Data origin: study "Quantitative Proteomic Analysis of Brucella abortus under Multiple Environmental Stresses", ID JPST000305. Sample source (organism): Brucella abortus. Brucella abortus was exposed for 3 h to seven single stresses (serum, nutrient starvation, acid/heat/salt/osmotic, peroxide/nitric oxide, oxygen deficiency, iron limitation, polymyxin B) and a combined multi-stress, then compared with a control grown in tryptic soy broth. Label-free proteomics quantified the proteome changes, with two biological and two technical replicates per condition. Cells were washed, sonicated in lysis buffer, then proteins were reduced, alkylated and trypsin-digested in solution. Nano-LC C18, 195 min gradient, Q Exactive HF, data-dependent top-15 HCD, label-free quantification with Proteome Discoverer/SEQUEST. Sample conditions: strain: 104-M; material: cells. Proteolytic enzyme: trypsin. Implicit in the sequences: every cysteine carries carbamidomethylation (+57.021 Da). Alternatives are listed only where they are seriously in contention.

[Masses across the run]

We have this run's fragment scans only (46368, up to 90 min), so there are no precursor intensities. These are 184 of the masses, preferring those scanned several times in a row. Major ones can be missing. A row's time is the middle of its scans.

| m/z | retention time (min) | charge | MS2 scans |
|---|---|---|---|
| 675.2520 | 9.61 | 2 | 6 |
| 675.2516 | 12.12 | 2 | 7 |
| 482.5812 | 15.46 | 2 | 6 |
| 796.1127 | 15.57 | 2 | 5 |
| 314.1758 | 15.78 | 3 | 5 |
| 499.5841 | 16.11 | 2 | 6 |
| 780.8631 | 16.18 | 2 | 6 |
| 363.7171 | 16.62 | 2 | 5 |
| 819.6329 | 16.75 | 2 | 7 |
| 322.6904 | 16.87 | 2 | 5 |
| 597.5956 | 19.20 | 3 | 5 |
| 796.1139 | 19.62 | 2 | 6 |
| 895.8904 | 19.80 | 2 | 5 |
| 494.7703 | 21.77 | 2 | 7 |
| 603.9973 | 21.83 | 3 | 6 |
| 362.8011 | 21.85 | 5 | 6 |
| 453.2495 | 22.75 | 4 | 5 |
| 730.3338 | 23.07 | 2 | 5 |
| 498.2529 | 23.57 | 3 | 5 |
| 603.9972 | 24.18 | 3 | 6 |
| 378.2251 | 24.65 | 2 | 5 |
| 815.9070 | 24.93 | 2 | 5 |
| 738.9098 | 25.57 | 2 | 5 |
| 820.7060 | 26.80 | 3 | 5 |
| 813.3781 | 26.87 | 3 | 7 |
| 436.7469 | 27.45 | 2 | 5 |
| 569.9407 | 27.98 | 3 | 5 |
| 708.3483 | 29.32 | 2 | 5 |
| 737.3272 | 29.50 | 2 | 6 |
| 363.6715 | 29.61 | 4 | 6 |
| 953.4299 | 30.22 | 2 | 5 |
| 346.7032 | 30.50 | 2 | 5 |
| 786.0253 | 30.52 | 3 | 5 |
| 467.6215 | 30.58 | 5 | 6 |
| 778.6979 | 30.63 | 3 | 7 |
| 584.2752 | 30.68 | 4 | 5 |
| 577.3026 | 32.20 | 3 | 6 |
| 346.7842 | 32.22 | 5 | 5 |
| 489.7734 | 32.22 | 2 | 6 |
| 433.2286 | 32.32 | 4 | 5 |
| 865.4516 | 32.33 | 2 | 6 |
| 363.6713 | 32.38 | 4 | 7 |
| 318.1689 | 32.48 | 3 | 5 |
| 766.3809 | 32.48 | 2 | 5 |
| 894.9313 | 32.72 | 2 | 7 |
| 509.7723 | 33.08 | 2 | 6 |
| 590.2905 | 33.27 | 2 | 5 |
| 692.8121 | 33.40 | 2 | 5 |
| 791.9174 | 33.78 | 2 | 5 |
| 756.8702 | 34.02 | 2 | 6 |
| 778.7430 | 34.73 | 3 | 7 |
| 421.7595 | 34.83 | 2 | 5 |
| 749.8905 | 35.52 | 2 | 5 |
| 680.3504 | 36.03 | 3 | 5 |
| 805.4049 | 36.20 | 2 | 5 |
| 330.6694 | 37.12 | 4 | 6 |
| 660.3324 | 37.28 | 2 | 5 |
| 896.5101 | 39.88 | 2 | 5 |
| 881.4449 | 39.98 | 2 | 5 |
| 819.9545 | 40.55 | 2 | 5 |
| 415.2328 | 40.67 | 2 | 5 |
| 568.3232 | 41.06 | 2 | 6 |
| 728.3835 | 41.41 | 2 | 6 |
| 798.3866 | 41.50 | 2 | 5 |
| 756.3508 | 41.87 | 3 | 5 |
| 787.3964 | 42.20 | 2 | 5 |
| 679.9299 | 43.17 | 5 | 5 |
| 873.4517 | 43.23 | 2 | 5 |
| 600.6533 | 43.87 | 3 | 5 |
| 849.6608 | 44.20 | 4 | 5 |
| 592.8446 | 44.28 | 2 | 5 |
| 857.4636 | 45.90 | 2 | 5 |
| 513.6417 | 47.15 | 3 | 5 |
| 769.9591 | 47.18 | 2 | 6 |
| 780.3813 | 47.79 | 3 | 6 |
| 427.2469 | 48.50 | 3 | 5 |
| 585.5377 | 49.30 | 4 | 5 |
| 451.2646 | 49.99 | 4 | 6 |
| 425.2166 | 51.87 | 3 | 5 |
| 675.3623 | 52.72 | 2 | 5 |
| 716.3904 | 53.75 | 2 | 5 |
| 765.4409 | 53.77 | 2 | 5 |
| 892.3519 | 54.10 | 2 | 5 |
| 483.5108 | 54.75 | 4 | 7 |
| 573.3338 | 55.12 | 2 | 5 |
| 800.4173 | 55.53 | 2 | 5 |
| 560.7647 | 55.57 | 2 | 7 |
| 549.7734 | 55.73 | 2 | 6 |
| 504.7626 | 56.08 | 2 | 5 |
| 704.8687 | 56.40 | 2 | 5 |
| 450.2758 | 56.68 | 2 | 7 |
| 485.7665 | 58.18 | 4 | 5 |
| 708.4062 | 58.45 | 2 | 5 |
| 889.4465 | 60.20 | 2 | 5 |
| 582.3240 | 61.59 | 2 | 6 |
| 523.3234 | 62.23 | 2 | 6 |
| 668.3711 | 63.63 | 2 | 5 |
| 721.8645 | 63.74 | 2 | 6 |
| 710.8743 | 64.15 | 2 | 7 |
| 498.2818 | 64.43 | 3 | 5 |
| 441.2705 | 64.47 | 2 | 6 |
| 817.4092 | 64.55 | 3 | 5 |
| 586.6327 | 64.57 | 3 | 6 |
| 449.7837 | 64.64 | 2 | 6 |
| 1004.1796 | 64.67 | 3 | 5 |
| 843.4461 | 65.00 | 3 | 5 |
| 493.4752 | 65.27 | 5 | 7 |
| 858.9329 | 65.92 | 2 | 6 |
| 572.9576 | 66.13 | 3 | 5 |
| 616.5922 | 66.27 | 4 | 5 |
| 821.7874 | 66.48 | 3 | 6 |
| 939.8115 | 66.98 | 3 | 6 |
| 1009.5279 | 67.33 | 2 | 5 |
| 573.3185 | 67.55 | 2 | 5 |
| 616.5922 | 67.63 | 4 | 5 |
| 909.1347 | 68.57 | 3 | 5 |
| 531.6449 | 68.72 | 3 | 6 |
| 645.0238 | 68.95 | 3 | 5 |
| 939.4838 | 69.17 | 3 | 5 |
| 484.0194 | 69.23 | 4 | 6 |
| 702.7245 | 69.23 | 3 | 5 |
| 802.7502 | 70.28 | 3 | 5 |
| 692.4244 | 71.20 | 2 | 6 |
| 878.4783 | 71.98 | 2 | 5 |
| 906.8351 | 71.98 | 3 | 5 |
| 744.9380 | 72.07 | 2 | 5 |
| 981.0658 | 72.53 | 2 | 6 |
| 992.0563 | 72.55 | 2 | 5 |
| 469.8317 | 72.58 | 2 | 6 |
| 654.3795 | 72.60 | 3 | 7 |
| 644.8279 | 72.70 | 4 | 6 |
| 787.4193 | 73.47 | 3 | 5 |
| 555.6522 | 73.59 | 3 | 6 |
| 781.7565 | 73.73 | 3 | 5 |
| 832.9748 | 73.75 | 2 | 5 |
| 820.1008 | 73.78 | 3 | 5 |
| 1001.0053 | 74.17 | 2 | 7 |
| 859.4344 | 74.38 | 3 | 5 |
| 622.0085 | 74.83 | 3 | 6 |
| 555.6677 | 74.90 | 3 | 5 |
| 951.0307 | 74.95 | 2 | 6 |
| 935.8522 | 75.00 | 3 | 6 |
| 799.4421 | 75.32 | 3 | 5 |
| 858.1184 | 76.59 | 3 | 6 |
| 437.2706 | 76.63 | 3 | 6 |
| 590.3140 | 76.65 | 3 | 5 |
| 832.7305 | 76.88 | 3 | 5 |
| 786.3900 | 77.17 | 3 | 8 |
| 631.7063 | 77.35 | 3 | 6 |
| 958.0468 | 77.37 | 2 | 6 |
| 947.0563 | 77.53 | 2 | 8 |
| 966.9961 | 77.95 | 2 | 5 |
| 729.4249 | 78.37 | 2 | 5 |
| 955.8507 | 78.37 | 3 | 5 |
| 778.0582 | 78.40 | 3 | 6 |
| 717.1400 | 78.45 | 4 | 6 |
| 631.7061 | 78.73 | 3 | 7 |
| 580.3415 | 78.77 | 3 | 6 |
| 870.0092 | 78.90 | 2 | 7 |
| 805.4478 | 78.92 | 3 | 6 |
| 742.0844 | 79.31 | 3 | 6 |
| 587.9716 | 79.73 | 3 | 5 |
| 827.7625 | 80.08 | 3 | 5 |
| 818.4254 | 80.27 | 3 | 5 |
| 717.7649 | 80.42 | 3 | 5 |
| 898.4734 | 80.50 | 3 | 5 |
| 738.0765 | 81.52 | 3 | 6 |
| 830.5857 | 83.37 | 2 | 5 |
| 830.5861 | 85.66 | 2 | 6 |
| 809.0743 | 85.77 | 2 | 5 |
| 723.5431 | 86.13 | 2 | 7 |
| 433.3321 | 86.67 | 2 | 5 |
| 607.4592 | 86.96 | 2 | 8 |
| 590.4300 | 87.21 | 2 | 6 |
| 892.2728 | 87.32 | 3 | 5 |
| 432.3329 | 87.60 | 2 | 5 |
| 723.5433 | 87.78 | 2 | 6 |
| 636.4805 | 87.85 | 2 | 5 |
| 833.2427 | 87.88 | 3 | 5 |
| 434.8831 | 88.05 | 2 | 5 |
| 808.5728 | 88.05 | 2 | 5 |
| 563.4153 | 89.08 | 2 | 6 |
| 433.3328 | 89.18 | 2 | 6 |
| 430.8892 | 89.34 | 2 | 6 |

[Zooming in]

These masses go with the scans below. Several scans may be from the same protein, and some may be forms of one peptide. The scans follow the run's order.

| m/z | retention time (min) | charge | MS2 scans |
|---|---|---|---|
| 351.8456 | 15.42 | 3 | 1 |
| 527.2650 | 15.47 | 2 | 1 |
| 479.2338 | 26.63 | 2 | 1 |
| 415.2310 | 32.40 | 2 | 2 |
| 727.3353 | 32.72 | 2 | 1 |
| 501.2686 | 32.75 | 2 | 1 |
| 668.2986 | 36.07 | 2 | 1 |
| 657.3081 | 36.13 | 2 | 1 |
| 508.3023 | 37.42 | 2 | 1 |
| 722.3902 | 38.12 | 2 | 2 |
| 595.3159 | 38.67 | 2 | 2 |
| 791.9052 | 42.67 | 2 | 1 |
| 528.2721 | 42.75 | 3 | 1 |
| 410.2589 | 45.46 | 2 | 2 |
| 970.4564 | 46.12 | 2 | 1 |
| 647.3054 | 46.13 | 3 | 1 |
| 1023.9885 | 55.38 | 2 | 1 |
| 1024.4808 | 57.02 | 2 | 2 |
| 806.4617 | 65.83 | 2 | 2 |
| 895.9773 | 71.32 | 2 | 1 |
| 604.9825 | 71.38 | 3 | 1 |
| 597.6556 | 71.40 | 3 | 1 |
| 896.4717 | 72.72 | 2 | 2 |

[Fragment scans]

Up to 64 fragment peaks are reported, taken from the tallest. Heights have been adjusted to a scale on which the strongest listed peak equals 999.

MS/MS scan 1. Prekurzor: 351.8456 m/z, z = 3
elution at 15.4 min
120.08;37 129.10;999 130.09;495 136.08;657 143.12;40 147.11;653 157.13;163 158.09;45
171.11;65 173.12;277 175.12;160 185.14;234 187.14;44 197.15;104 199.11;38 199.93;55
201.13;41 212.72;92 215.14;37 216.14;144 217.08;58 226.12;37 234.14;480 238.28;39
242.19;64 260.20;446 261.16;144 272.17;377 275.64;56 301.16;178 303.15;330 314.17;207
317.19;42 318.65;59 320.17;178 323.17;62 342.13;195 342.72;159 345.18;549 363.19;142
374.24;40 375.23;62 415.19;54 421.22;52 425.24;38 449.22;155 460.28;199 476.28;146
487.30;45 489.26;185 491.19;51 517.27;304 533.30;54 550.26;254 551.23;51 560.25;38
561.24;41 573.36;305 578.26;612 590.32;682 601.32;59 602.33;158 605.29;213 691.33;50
Assignment: YREELESK
How sure: near certain, 99%
Assignments:
  129.10 y1-18
  130.09 y1-17
  136.08 imm(Y)
  147.11 y1
  216.14 y2-18
  234.14 y2
  303.15 b2-17
  320.17 b2
  345.18 y3-18
  363.19 y3
  415.19 internal REE
  421.22 a3
  449.22 b3
  476.28 y4
  550.26 a4
  560.25 b4-18
  578.26 b4

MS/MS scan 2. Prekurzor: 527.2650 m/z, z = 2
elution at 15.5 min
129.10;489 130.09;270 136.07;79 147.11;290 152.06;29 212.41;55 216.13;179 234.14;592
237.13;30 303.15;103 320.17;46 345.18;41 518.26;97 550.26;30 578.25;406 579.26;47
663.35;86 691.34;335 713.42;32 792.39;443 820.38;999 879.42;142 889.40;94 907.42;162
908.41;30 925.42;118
Same neutral mass as scan 1, at another charge and at about the same time. The peaks in common include scan 1's b2, b4, y1 and y2.
Assignment: YREELESK
How sure: near certain, 99%
Assignments:
  129.10 y1-18
  130.09 y1-17
  147.11 y1
  216.13 y2-18
  234.14 y2
  303.15 b2-17
  320.17 b2
  345.18 y3-18
  518.26 p-18^2+
  578.25 b4
  663.35 a5
  691.34 b5
  792.39 a6
  820.38 b6
  879.42 a7
  889.40 b7-18
  907.42 b7

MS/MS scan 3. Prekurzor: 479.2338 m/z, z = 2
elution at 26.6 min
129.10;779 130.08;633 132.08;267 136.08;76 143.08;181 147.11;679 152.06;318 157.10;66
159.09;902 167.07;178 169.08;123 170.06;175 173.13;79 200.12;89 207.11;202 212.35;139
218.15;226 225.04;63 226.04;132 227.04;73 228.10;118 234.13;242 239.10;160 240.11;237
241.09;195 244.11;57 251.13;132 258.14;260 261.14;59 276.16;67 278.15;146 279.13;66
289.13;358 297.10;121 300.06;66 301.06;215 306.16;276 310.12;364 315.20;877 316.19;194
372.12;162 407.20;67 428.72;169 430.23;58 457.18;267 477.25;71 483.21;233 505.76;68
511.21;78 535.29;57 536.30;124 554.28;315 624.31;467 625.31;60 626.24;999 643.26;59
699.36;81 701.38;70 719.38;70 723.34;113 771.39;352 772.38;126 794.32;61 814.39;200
Assignment: WFGHDPAK
How sure: near certain, 99%
Assignments:
  147.11 y1
  159.09 imm(W)
  218.15 y2
  306.16 a2
  310.12 internal GHD
  315.20 y3
  430.23 y4
  624.31 y6
  643.26 b5
  771.39 y7

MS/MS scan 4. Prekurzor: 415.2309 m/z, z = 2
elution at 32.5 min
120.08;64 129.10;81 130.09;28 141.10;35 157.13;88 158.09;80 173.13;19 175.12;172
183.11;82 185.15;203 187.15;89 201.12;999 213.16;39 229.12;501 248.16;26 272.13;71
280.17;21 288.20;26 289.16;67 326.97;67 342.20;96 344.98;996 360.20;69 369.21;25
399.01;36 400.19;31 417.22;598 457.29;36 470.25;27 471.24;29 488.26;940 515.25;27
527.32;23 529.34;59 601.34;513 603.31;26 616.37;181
Assignment: DLLAGAGGR
How sure: near certain, 99%
Assignments:
  158.09 y1-17
  175.12 y1
  201.12 a2
  229.12 b2
  272.13 y3-17
  289.16 y3
  342.20 b3
  360.20 y4
  400.19 y5-17
  417.22 y5
  471.24 y6-17
  488.26 y6
  601.34 y7

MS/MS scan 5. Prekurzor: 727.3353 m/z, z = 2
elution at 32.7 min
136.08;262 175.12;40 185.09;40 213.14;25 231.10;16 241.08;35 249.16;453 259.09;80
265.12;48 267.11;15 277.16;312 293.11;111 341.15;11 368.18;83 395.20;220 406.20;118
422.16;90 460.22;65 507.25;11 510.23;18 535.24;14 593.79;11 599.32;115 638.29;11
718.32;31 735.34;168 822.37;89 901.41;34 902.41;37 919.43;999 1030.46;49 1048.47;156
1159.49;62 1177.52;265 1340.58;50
Assignment: IYEEPSPQDGYR
How sure: near certain, 99%
Assignments:
  136.08 imm(Y)
  175.12 y1
  185.09 internal PS
  231.10 internal EE-28
  241.08 internal EE-18
  249.16 a2
  259.09 internal EE
  265.12 internal YE-28
  277.16 b2
  293.11 internal YE
  341.15 internal PQD
  368.18 y6^2+
  395.20 y3
  406.20 b3
  422.16 internal YEE
  460.22 y8^2+
  507.25 a4
  510.23 y4
  535.24 b4
  638.29 y5
  735.34 y6
  822.37 y7
  901.41 y8-18
  902.41 y8-17
  919.43 y8
  1030.46 y9-18
  1048.47 y9
  1159.49 y10-18
  1177.52 y10
  1340.58 y11

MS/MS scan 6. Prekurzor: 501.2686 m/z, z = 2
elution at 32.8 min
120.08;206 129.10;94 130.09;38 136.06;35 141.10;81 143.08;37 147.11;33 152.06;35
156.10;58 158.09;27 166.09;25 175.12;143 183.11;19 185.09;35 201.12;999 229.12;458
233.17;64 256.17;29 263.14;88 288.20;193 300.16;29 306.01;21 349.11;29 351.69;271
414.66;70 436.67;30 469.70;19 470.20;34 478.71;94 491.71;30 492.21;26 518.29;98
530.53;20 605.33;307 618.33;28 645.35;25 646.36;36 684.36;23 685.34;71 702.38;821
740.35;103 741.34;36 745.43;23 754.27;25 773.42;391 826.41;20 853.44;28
Assignment: DIAPSTELR
How sure: near certain, 99%
Assignments:
  158.09 y1-17
  175.12 y1
  185.09 internal PS
  201.12 a2
  229.12 b2
  288.20 y2
  300.16 b3
  351.69 y6^2+
  518.29 y4
  605.33 y5
  702.38 y6
  773.42 y7

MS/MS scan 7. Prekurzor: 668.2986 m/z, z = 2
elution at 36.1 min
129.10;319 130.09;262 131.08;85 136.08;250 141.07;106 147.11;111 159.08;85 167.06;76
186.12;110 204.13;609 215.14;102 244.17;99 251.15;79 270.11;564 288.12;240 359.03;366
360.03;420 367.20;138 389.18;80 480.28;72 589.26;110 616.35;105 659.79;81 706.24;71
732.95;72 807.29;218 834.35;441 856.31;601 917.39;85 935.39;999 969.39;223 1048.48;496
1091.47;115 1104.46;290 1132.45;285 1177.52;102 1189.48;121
Assignment: ASELTGCDIYGK and a sodium ion in place of a proton (+21.982 Da), position not fixed by the fragments
How sure: very likely, 90%
Assignments:
  129.10 y1-18
  130.09 y1-17
  131.08 a2
  136.08 imm(Y)
  141.07 b2-18
  147.11 y1
  159.08 b2
  186.12 y2-18
  204.13 y2
  215.14 internal LT
  270.11 b3-18
  288.12 b3
  367.20 y3
  480.28 y4
  589.26 y10^2+
  659.79 p-17^2+
  834.35 y7
  856.31 b8
  917.39 y8-18
  935.39 y8
  969.39 b9
  1048.48 y9
  1104.46 a10
  1132.45 b10
  1177.52 y10
  1189.48 b11

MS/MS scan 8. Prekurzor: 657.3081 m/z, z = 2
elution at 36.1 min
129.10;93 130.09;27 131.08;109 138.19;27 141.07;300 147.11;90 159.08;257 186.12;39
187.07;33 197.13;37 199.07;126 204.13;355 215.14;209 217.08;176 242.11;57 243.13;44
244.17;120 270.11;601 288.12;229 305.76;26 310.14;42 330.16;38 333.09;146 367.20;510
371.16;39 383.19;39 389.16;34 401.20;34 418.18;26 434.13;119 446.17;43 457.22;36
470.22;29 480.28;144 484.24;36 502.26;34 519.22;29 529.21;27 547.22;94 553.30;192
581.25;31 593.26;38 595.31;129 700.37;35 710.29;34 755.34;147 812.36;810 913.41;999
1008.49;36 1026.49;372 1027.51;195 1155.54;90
Relative to scan 7, the neutral mass is about 21.98 Da lighter. The peaks in common include scan 7's b2, b3, y1, y2, y3 and y4. Shifted by that mass: that scan's y7 to 812.36, y8 to 913.41, y9 to 1026.49, y10 to 1155.54.
Assignment: ASELTGCDIYGK
How sure: near certain, 99%
Assignments:
  129.10 y1-18
  130.09 y1-17
  131.08 a2
  141.07 b2-18
  147.11 y1
  159.08 b2
  186.12 y2-18
  197.13 internal LT-18
  199.07 internal SE-18
  204.13 y2
  215.14 internal LT
  217.08 internal SE
  243.13 internal EL
  270.11 b3-18
  288.12 b3
  330.16 internal SEL
  333.09 internal GCD
  367.20 y3
  383.19 b4-18
  401.20 b4
  434.13 internal TGCD
  446.17 internal GCDI
  480.28 y4
  484.24 b5-18
  502.26 b5
  595.31 y5
  755.34 y6
  812.36 y7
  913.41 y8
  1008.49 y9-18
  1026.49 y9
  1155.54 y10

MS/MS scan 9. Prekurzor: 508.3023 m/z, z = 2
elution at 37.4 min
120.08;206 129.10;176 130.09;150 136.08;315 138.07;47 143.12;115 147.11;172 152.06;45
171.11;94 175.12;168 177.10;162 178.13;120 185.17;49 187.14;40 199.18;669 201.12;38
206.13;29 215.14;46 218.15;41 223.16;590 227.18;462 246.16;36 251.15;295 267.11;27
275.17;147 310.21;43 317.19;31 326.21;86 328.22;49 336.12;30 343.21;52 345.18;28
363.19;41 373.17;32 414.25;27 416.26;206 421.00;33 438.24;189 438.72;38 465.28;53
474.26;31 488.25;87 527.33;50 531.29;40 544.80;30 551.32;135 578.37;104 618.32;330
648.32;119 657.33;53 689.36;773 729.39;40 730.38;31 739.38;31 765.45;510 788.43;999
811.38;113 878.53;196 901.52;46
Assignment: HITLLYGAK
How sure: near certain, 99%
Assignments:
  129.10 y1-18
  130.09 y1-17
  136.08 imm(Y)
  147.11 y1
  201.12 y2-17
  218.15 y2
  223.16 a2
  251.15 b2
  275.17 y3
  310.21 internal ITL-18
  328.22 internal ITL
  438.24 y4
  465.28 b4
  551.32 y5
  578.37 b5
  765.45 y7
  878.53 y8
Probably mixed in: LLVASDVAAR, 2+, precursor 507.80. Ions: y1 175.12, b2 227.18, y2 246.16, y3 317.19, y4 416.26, y5 531.29, y6 618.32, y7 689.36, y8 788.43

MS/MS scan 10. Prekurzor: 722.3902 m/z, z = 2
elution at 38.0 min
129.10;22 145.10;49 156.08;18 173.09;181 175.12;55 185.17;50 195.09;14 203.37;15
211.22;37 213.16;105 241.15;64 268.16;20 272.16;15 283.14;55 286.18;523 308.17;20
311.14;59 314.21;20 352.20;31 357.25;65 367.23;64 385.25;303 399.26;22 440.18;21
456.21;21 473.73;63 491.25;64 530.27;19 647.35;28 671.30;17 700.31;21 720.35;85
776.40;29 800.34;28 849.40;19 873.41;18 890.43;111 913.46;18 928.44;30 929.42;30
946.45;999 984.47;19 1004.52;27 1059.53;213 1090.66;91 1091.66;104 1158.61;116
Assignment: TAIVIPETQSQEK
How sure: near certain, 99%
Assignments:
  129.10 y1-18
  145.10 a2
  173.09 b2
  185.17 internal IV-28
  213.16 internal IV
  268.16 b3-18
  286.18 b3
  357.25 a4
  367.23 b4-18
  385.25 b4
  456.21 internal PETQ
  473.73 y8^2+
  491.25 y4
  530.27 y9^2+
  671.30 internal PETQSQ
  720.35 y6
  849.40 y7
  928.44 y8-18
  929.42 y8-17
  946.45 y8
  1059.53 y9
  1158.61 y10

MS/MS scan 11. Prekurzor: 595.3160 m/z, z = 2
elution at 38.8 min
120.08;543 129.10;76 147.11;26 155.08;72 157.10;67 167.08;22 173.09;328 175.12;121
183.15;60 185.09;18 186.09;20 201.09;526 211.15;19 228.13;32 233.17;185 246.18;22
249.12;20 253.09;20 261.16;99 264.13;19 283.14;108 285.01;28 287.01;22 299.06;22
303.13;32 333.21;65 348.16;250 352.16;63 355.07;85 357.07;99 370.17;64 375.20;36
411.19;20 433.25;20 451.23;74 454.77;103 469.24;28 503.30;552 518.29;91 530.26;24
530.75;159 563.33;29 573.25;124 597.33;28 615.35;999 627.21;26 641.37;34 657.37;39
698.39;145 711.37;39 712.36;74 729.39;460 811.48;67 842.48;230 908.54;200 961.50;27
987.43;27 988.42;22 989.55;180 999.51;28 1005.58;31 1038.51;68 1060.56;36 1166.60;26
Assignment: AEFLNPGQSVK
How sure: near certain, 99%
Assignments:
  120.08 imm(F)
  129.10 y1-18
  147.11 y1
  155.08 internal PG
  173.09 a2
  186.09 internal GQ
  201.09 b2
  228.13 internal LN
  233.17 internal FL-28
  246.18 y2
  261.16 internal FL
  283.14 internal PGQ
  333.21 y3
  348.16 b3
  370.17 internal PGQS
  375.20 internal FLN
  469.24 internal PGQSV
  518.29 y5
  597.33 y6-18
  615.35 y6
  711.37 y7-18
  712.36 y7-17
  729.39 y7
  842.48 y8
  989.55 y9

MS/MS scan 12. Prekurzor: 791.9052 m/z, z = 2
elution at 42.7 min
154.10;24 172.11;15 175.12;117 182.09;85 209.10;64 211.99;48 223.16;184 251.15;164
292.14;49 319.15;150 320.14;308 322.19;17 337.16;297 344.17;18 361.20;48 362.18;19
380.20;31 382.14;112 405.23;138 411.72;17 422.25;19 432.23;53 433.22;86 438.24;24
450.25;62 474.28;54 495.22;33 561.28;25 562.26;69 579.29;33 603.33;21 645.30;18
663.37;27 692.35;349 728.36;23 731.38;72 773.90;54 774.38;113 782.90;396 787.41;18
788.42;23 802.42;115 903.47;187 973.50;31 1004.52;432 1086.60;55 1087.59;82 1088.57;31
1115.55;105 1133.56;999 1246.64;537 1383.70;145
Assignment: QAHIETTAQEIWR
How sure: near certain, 99%
Assignments:
  172.11 a2
  175.12 y1
  182.09 b2-18
  209.10 internal AH
  223.16 internal HI-28
  251.15 internal HI
  319.15 b3-18
  320.14 b3-17
  322.19 internal AHI
  337.16 b3
  344.17 y2-17
  361.20 y2
  432.23 b4-18
  433.22 b4-17
  450.25 b4
  474.28 y3
  561.28 b5-18
  562.26 b5-17
  579.29 b5
  603.33 y4
  692.35 y11^2+
  731.38 y5
  782.90 p-18^2+
  802.42 y6
  903.47 y7
  1004.52 y8
  1115.55 y9-18
  1133.56 y9
  1246.64 y10
  1383.70 y11

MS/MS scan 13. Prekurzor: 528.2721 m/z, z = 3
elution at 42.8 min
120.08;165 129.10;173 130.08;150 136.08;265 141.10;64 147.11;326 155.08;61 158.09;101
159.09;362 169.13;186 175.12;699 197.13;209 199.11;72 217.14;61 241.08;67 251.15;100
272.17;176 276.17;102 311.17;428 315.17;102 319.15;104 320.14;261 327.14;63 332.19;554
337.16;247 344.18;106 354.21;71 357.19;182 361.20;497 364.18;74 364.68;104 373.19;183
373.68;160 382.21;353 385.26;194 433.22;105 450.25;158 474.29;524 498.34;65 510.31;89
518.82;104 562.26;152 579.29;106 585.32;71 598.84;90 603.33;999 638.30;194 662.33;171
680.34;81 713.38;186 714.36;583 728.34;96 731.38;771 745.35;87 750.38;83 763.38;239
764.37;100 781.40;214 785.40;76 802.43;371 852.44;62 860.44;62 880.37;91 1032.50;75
The same neutral mass as scan 12, in a different charge state and at about the same time. The peaks in common include that scan's b4, b5, y1, y2, y3, y4, y5 and y6.
Assignment: QAHIETTAQEIWR
How sure: near certain, 99%
Assignments:
  158.09 y1-17
  159.09 imm(W)
  175.12 y1
  251.15 internal HI
  319.15 b3-18
  320.14 b3-17
  337.16 b3
  344.18 y2-17
  357.19 y5-18^2+
  361.20 y2
  433.22 b4-17
  450.25 b4
  474.29 y3
  562.26 b5-17
  579.29 b5
  585.32 y4-18
  603.33 y4
  662.33 b6-18
  680.34 b6
  713.38 y5-18
  714.36 y5-17
  731.38 y5
  763.38 b7-18
  764.37 b7-17
  781.40 b7
  785.40 y6-17
  802.43 y6
  852.44 b8

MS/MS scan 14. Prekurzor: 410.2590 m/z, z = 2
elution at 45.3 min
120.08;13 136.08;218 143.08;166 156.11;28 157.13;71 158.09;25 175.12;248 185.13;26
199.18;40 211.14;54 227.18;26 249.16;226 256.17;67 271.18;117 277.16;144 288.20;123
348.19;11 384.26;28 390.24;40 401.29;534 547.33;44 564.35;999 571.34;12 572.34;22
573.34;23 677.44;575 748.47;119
Assignment: AALYIIR
How sure: near certain, 99%
Assignments:
  136.08 imm(Y)
  143.08 b2
  157.13 internal AL-28
  158.09 y1-17
  175.12 y1
  185.13 internal AL
  199.18 internal II-28
  227.18 internal II
  249.16 internal LY-28
  256.17 b3
  271.18 y2-17
  277.16 internal LY
  288.20 y2
  348.19 internal ALY
  384.26 y3-17
  390.24 internal LYI
  401.29 y3
  547.33 y4-17
  564.35 y4
  677.44 y5
  748.47 y6

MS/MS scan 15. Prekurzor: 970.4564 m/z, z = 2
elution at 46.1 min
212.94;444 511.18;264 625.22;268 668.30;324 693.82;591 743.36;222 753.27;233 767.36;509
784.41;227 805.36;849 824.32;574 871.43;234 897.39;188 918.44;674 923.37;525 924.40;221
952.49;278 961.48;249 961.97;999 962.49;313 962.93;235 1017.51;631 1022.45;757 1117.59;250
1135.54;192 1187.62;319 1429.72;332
Assignment: DEEHNQAVVLHNFMEK
How sure: near certain, 99%
Assignments:
  511.18 b4
  625.22 b5
  668.30 y5
  693.82 b12^2+
  753.27 b6
  767.36 b13^2+
  805.36 y6
  824.32 b7
  897.39 b15^2+
  918.44 y7
  923.37 b8
  1017.51 y8
  1022.45 b9
  1135.54 b10
  1187.62 y10
  1429.72 y12

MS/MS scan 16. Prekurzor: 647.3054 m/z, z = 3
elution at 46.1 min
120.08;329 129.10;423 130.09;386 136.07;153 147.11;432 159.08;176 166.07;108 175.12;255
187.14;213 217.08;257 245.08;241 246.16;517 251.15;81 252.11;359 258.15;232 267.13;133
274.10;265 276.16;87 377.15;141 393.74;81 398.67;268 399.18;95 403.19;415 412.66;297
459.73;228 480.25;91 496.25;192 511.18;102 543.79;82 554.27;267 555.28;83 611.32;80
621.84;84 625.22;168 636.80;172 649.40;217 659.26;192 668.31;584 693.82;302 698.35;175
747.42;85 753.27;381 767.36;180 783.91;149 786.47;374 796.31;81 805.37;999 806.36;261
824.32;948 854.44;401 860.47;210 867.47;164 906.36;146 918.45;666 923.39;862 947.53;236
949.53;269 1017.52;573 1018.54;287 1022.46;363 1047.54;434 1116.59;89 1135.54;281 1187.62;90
The same neutral mass as scan 15, at another charge and at about the same time. Shared peaks include that scan's b10, b12^2+, b13^2+, y5, y6, y7, y8 and y10.
Assignment: DEEHNQAVVLHNFMEK
How sure: near certain, 99%
Assignments:
  120.08 imm(F)
  129.10 y1-18
  130.09 y1-17
  147.11 y1
  217.08 a2
  245.08 b2
  251.15 internal LH
  252.11 internal HN
  258.15 y2-18
  276.16 y2
  377.15 b6^2+
  399.18 internal HNF
  403.19 y6^2+
  412.66 b7^2+
  459.73 y7^2+
  511.18 b4
  554.27 y4
  625.22 b5
  636.80 b11^2+
  668.31 y5
  693.82 b12^2+
  767.36 b13^2+
  805.37 y6
  824.32 b7
  906.36 b8-17
  918.45 y7
  923.39 b8
  1017.52 y8
  1022.46 b9
  1116.59 y9
  1135.54 b10
  1187.62 y10

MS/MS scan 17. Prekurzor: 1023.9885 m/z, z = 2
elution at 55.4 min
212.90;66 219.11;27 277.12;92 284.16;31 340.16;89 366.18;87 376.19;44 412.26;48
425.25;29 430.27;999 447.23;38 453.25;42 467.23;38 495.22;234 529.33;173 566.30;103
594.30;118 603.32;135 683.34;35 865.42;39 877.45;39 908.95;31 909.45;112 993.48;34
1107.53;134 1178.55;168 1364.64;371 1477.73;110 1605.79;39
Assignment: TEPNGAIWANQFDNTVNR
How sure: near certain, 99%
Assignments:
  340.16 internal PNGA
  453.25 internal PNGAI
  603.32 y5
  683.34 b7
  865.42 y7
  908.95 y16^2+
  993.48 y8
  1107.53 y9
  1178.55 y10
  1364.64 y11
  1477.73 y12
  1605.79 y14

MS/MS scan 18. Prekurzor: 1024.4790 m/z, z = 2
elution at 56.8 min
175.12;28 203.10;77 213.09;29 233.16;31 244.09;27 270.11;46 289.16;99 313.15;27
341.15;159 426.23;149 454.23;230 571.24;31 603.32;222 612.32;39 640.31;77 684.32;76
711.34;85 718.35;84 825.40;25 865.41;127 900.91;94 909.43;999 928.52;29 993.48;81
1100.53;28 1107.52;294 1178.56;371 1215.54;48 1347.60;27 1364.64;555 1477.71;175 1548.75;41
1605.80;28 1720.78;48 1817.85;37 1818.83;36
Against scan 17, this peptide measures about 0.98 Da heavier. Shared peaks include scan 17's y5, y7, y8, y9, y10, y11, y12 and y14. Moved by the same mass, divided by the ion's charge: that scan's b7 to 684.32, y16^2+ to 909.43.
Assignment: TEPN(+0.98)GAIWANQFDNTVNR
How sure: very likely, 95%
Assignments:
  175.12 y1
  203.10 a2
  213.09 b2-18
  244.09 internal N(+0.98)GA
  270.11 internal PN(+0.98)G
  289.16 y2
  341.15 internal PN(+0.98)GA
  454.23 internal PN(+0.98)GAI
  571.24 b6
  603.32 y5
  640.31 internal PN(+0.98)GAIW
  684.32 b7
  718.35 y6
  865.41 y7
  900.91 y16-17^2+
  909.43 y16^2+
  993.48 y8
  1107.52 y9
  1178.56 y10
  1347.60 y11-17
  1364.64 y11
  1477.71 y12
  1548.75 y13
  1605.80 y14
  1720.78 y15
  1817.85 y16

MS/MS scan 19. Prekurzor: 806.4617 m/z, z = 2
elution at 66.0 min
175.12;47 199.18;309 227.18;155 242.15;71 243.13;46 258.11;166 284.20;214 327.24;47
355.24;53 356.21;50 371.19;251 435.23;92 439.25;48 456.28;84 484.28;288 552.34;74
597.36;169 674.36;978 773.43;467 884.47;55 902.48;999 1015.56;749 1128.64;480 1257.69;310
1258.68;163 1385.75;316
Assignment: LLGAELIEVPAAPYR
How sure: near certain, 99%
Assignments:
  175.12 y1
  199.18 a2
  227.18 b2
  242.15 internal LGA
  243.13 internal EL
  258.11 internal GAE
  284.20 b3
  327.24 a4
  355.24 b4
  371.19 internal LGAE
  435.23 y3
  439.25 internal IEVP
  456.28 a5
  484.28 b5
  597.36 b6
  674.36 y6
  773.43 y7
  884.47 y8-18
  902.48 y8
  1015.56 y9
  1128.64 y10
  1257.69 y11
  1385.75 y13

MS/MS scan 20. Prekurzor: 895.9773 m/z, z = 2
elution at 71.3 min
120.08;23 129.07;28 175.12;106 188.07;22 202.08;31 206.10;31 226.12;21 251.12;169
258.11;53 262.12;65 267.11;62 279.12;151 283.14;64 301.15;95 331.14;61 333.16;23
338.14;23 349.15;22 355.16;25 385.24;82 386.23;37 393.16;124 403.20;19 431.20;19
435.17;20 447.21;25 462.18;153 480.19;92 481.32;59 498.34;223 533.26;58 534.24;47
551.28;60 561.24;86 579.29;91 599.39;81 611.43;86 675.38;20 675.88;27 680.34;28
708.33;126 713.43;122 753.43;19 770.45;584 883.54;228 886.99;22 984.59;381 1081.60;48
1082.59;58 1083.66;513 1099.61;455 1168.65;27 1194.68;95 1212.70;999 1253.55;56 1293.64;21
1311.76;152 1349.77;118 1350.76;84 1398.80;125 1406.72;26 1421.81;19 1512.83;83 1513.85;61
Assignment: MFNSVLDTIGNTPLIR
How sure: near certain, 99%
Assignments:
  120.08 imm(F)
  175.12 y1
  202.08 internal NS
  251.12 a2
  262.12 internal FN
  279.12 b2
  283.14 internal NSV-18
  301.15 internal NSV
  331.14 internal FNS-18
  349.15 internal FNS
  393.16 b3
  462.18 b4-18
  480.19 b4
  481.32 y4-17
  498.34 y4
  561.24 b5-18
  599.39 y5
  713.43 y6
  753.43 y7-17
  770.45 y7
  883.54 y8
  984.59 y9
  1081.60 y10-18
  1082.59 y10-17
  1099.61 y10
  1194.68 y11-18
  1212.70 y11
  1311.76 y12
  1398.80 y13
  1512.83 y14

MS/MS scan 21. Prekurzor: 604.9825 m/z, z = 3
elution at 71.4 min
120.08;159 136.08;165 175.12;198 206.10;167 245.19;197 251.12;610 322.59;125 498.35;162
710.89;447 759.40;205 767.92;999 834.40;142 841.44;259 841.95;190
Assignment: MFNSVLDTIGNTPLIR plus a sodium ion in place of a proton (+21.982 Da), site not determined
How sure: toss-up, 40%
Assignments:
  120.08 imm(F)
  175.12 y1
  251.12 a2
  498.35 y4
  710.89 y13^2+
  759.40 y14-17^2+
  767.92 y14^2+
  841.44 y15^2+

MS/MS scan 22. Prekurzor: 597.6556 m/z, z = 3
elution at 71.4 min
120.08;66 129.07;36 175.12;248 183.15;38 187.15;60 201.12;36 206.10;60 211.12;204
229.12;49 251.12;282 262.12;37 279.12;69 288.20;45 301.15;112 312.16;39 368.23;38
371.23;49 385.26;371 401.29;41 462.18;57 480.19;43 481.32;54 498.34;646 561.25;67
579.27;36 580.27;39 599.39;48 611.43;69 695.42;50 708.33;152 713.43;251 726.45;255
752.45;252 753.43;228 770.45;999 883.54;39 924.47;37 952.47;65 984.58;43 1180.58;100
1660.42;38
Same neutral mass as scan 20, at another charge and at about the same time. The peaks in common include scan 20's b4, y1, y4, y5, y6, y7, y8 and y9.
Assignment: MFNSVLDTIGNTPLIR
How sure: near certain, 99%
Assignments:
  120.08 imm(F)
  175.12 y1
  201.12 internal LD-28
  229.12 internal LD
  251.12 a2
  262.12 internal FN
  279.12 b2
  288.20 y2
  301.15 internal NSV
  401.29 y3
  462.18 b4-18
  480.19 b4
  481.32 y4-17
  498.34 y4
  561.25 b5-18
  579.27 b5
  599.39 y5
  695.42 y6-18
  713.43 y6
  752.45 y7-18
  753.43 y7-17
  770.45 y7
  883.54 y8
  984.58 y9
Probably mixed in: GAELAHEPFLDLIPIR, 3+, precursor 597.67. Ions: b2 129.07, y3 385.26, y5 611.43, b7 708.33, y6 726.45

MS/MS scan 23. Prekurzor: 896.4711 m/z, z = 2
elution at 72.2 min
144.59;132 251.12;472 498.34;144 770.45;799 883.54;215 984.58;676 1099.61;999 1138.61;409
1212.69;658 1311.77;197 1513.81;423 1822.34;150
Compared with scan 22, this peptide measures about 0.98 Da heavier. Recurring here: scan 22's y4, y7, y8 and y9.
Assignment: MFN(+0.98)SVLDTIGNTPLIR
How sure: very likely, 90%
Assignments:
  251.12 a2
  498.34 y4
  770.45 y7
  883.54 y8
  984.58 y9
  1099.61 y10
  1212.69 y11
  1311.77 y12
  1513.81 y14

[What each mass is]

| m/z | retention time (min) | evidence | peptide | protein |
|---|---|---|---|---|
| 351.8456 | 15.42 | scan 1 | YREELESK | Uroporphyrin-III C-methyltransferase (Q577N7) |
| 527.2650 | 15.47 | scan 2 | YREELESK | Uroporphyrin-III C-methyltransferase (Q577N7) |
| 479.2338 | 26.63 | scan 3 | WFGHDPAK | Uroporphyrin-III C-methyltransferase (Q577N7) |
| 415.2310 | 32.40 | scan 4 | DLLAGAGGR | Uroporphyrin-III C-methyltransferase (Q577N7) |
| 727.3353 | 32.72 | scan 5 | IYEEPSPQDGYR | Uroporphyrin-III C-methyltransferase (Q577N7) |
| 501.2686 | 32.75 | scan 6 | DIAPSTELR | Uroporphyrin-III C-methyltransferase (Q577N7) |
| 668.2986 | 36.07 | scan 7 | ASELTGCDIYGK with a sodium ion in place of a proton (+21.982 Da); the site is not settled | Cysteine synthase (Q57D78) |
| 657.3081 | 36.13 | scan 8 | ASELTGCDIYGK | Cysteine synthase (Q57D78) |
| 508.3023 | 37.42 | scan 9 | HITLLYGAK | Uroporphyrin-III C-methyltransferase (Q577N7) |
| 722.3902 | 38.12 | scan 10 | TAIVIPETQSQEK | Cysteine synthase (Q57D78) |
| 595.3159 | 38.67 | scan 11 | AEFLNPGQSVK | Cysteine synthase (Q57D78) |
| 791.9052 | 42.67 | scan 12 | QAHIETTAQEIWR | Cysteine synthase (Q57D78) |
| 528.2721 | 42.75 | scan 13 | QAHIETTAQEIWR | Cysteine synthase (Q57D78) |
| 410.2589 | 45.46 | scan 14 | AALYIIR | Cysteine synthase (Q57D78) |
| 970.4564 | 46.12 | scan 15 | DEEHNQAVVLHNFMEK | Uroporphyrin-III C-methyltransferase (Q577N7) |
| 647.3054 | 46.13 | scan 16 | DEEHNQAVVLHNFMEK | Uroporphyrin-III C-methyltransferase (Q577N7) |
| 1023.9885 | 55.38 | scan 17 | TEPNGAIWANQFDNTVNR | Cysteine synthase (Q57D78) |
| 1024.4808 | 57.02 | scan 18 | TEPN(+0.98)GAIWANQFDNTVNR | Cysteine synthase (Q57D78) |
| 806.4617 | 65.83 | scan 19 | LLGAELIEVPAAPYR | Cysteine synthase (Q57D78) |
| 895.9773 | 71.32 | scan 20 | MFNSVLDTIGNTPLIR | Cysteine synthase (Q57D78) |
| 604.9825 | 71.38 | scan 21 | MFNSVLDTIGNTPLIR with a sodium ion in place of a proton (+21.982 Da) (unlocalised) (only a guess) | Cysteine synthase (Q57D78), if the peptide is right |
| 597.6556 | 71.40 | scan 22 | MFNSVLDTIGNTPLIR | Cysteine synthase (Q57D78) |
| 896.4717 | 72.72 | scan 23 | MFN(+0.98)SVLDTIGNTPLIR | Cysteine synthase (Q57D78) |

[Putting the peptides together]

- Scans 1, 2, 3, 4, 5, 6, 9, 15 and 16: 7 peptides of Uroporphyrin-III C-methyltransferase (BruAb2_0745, Q577N7). These scans cover residues 9-20, 44-52, 54-61, 69-76 and 82-115 of its 116 residues.
- Scans 7, 8, 10, 11, 12, 13, 14, 17, 18, 19, 20, 22 and 23: 8 peptides of Cysteine synthase (BruAb1_1058, Q57D78). These scans cover residues 1-16, 20-42, 45-51, 88-100, 106-120 and 139-169 of its 342 residues. Scan 21 may belong here too.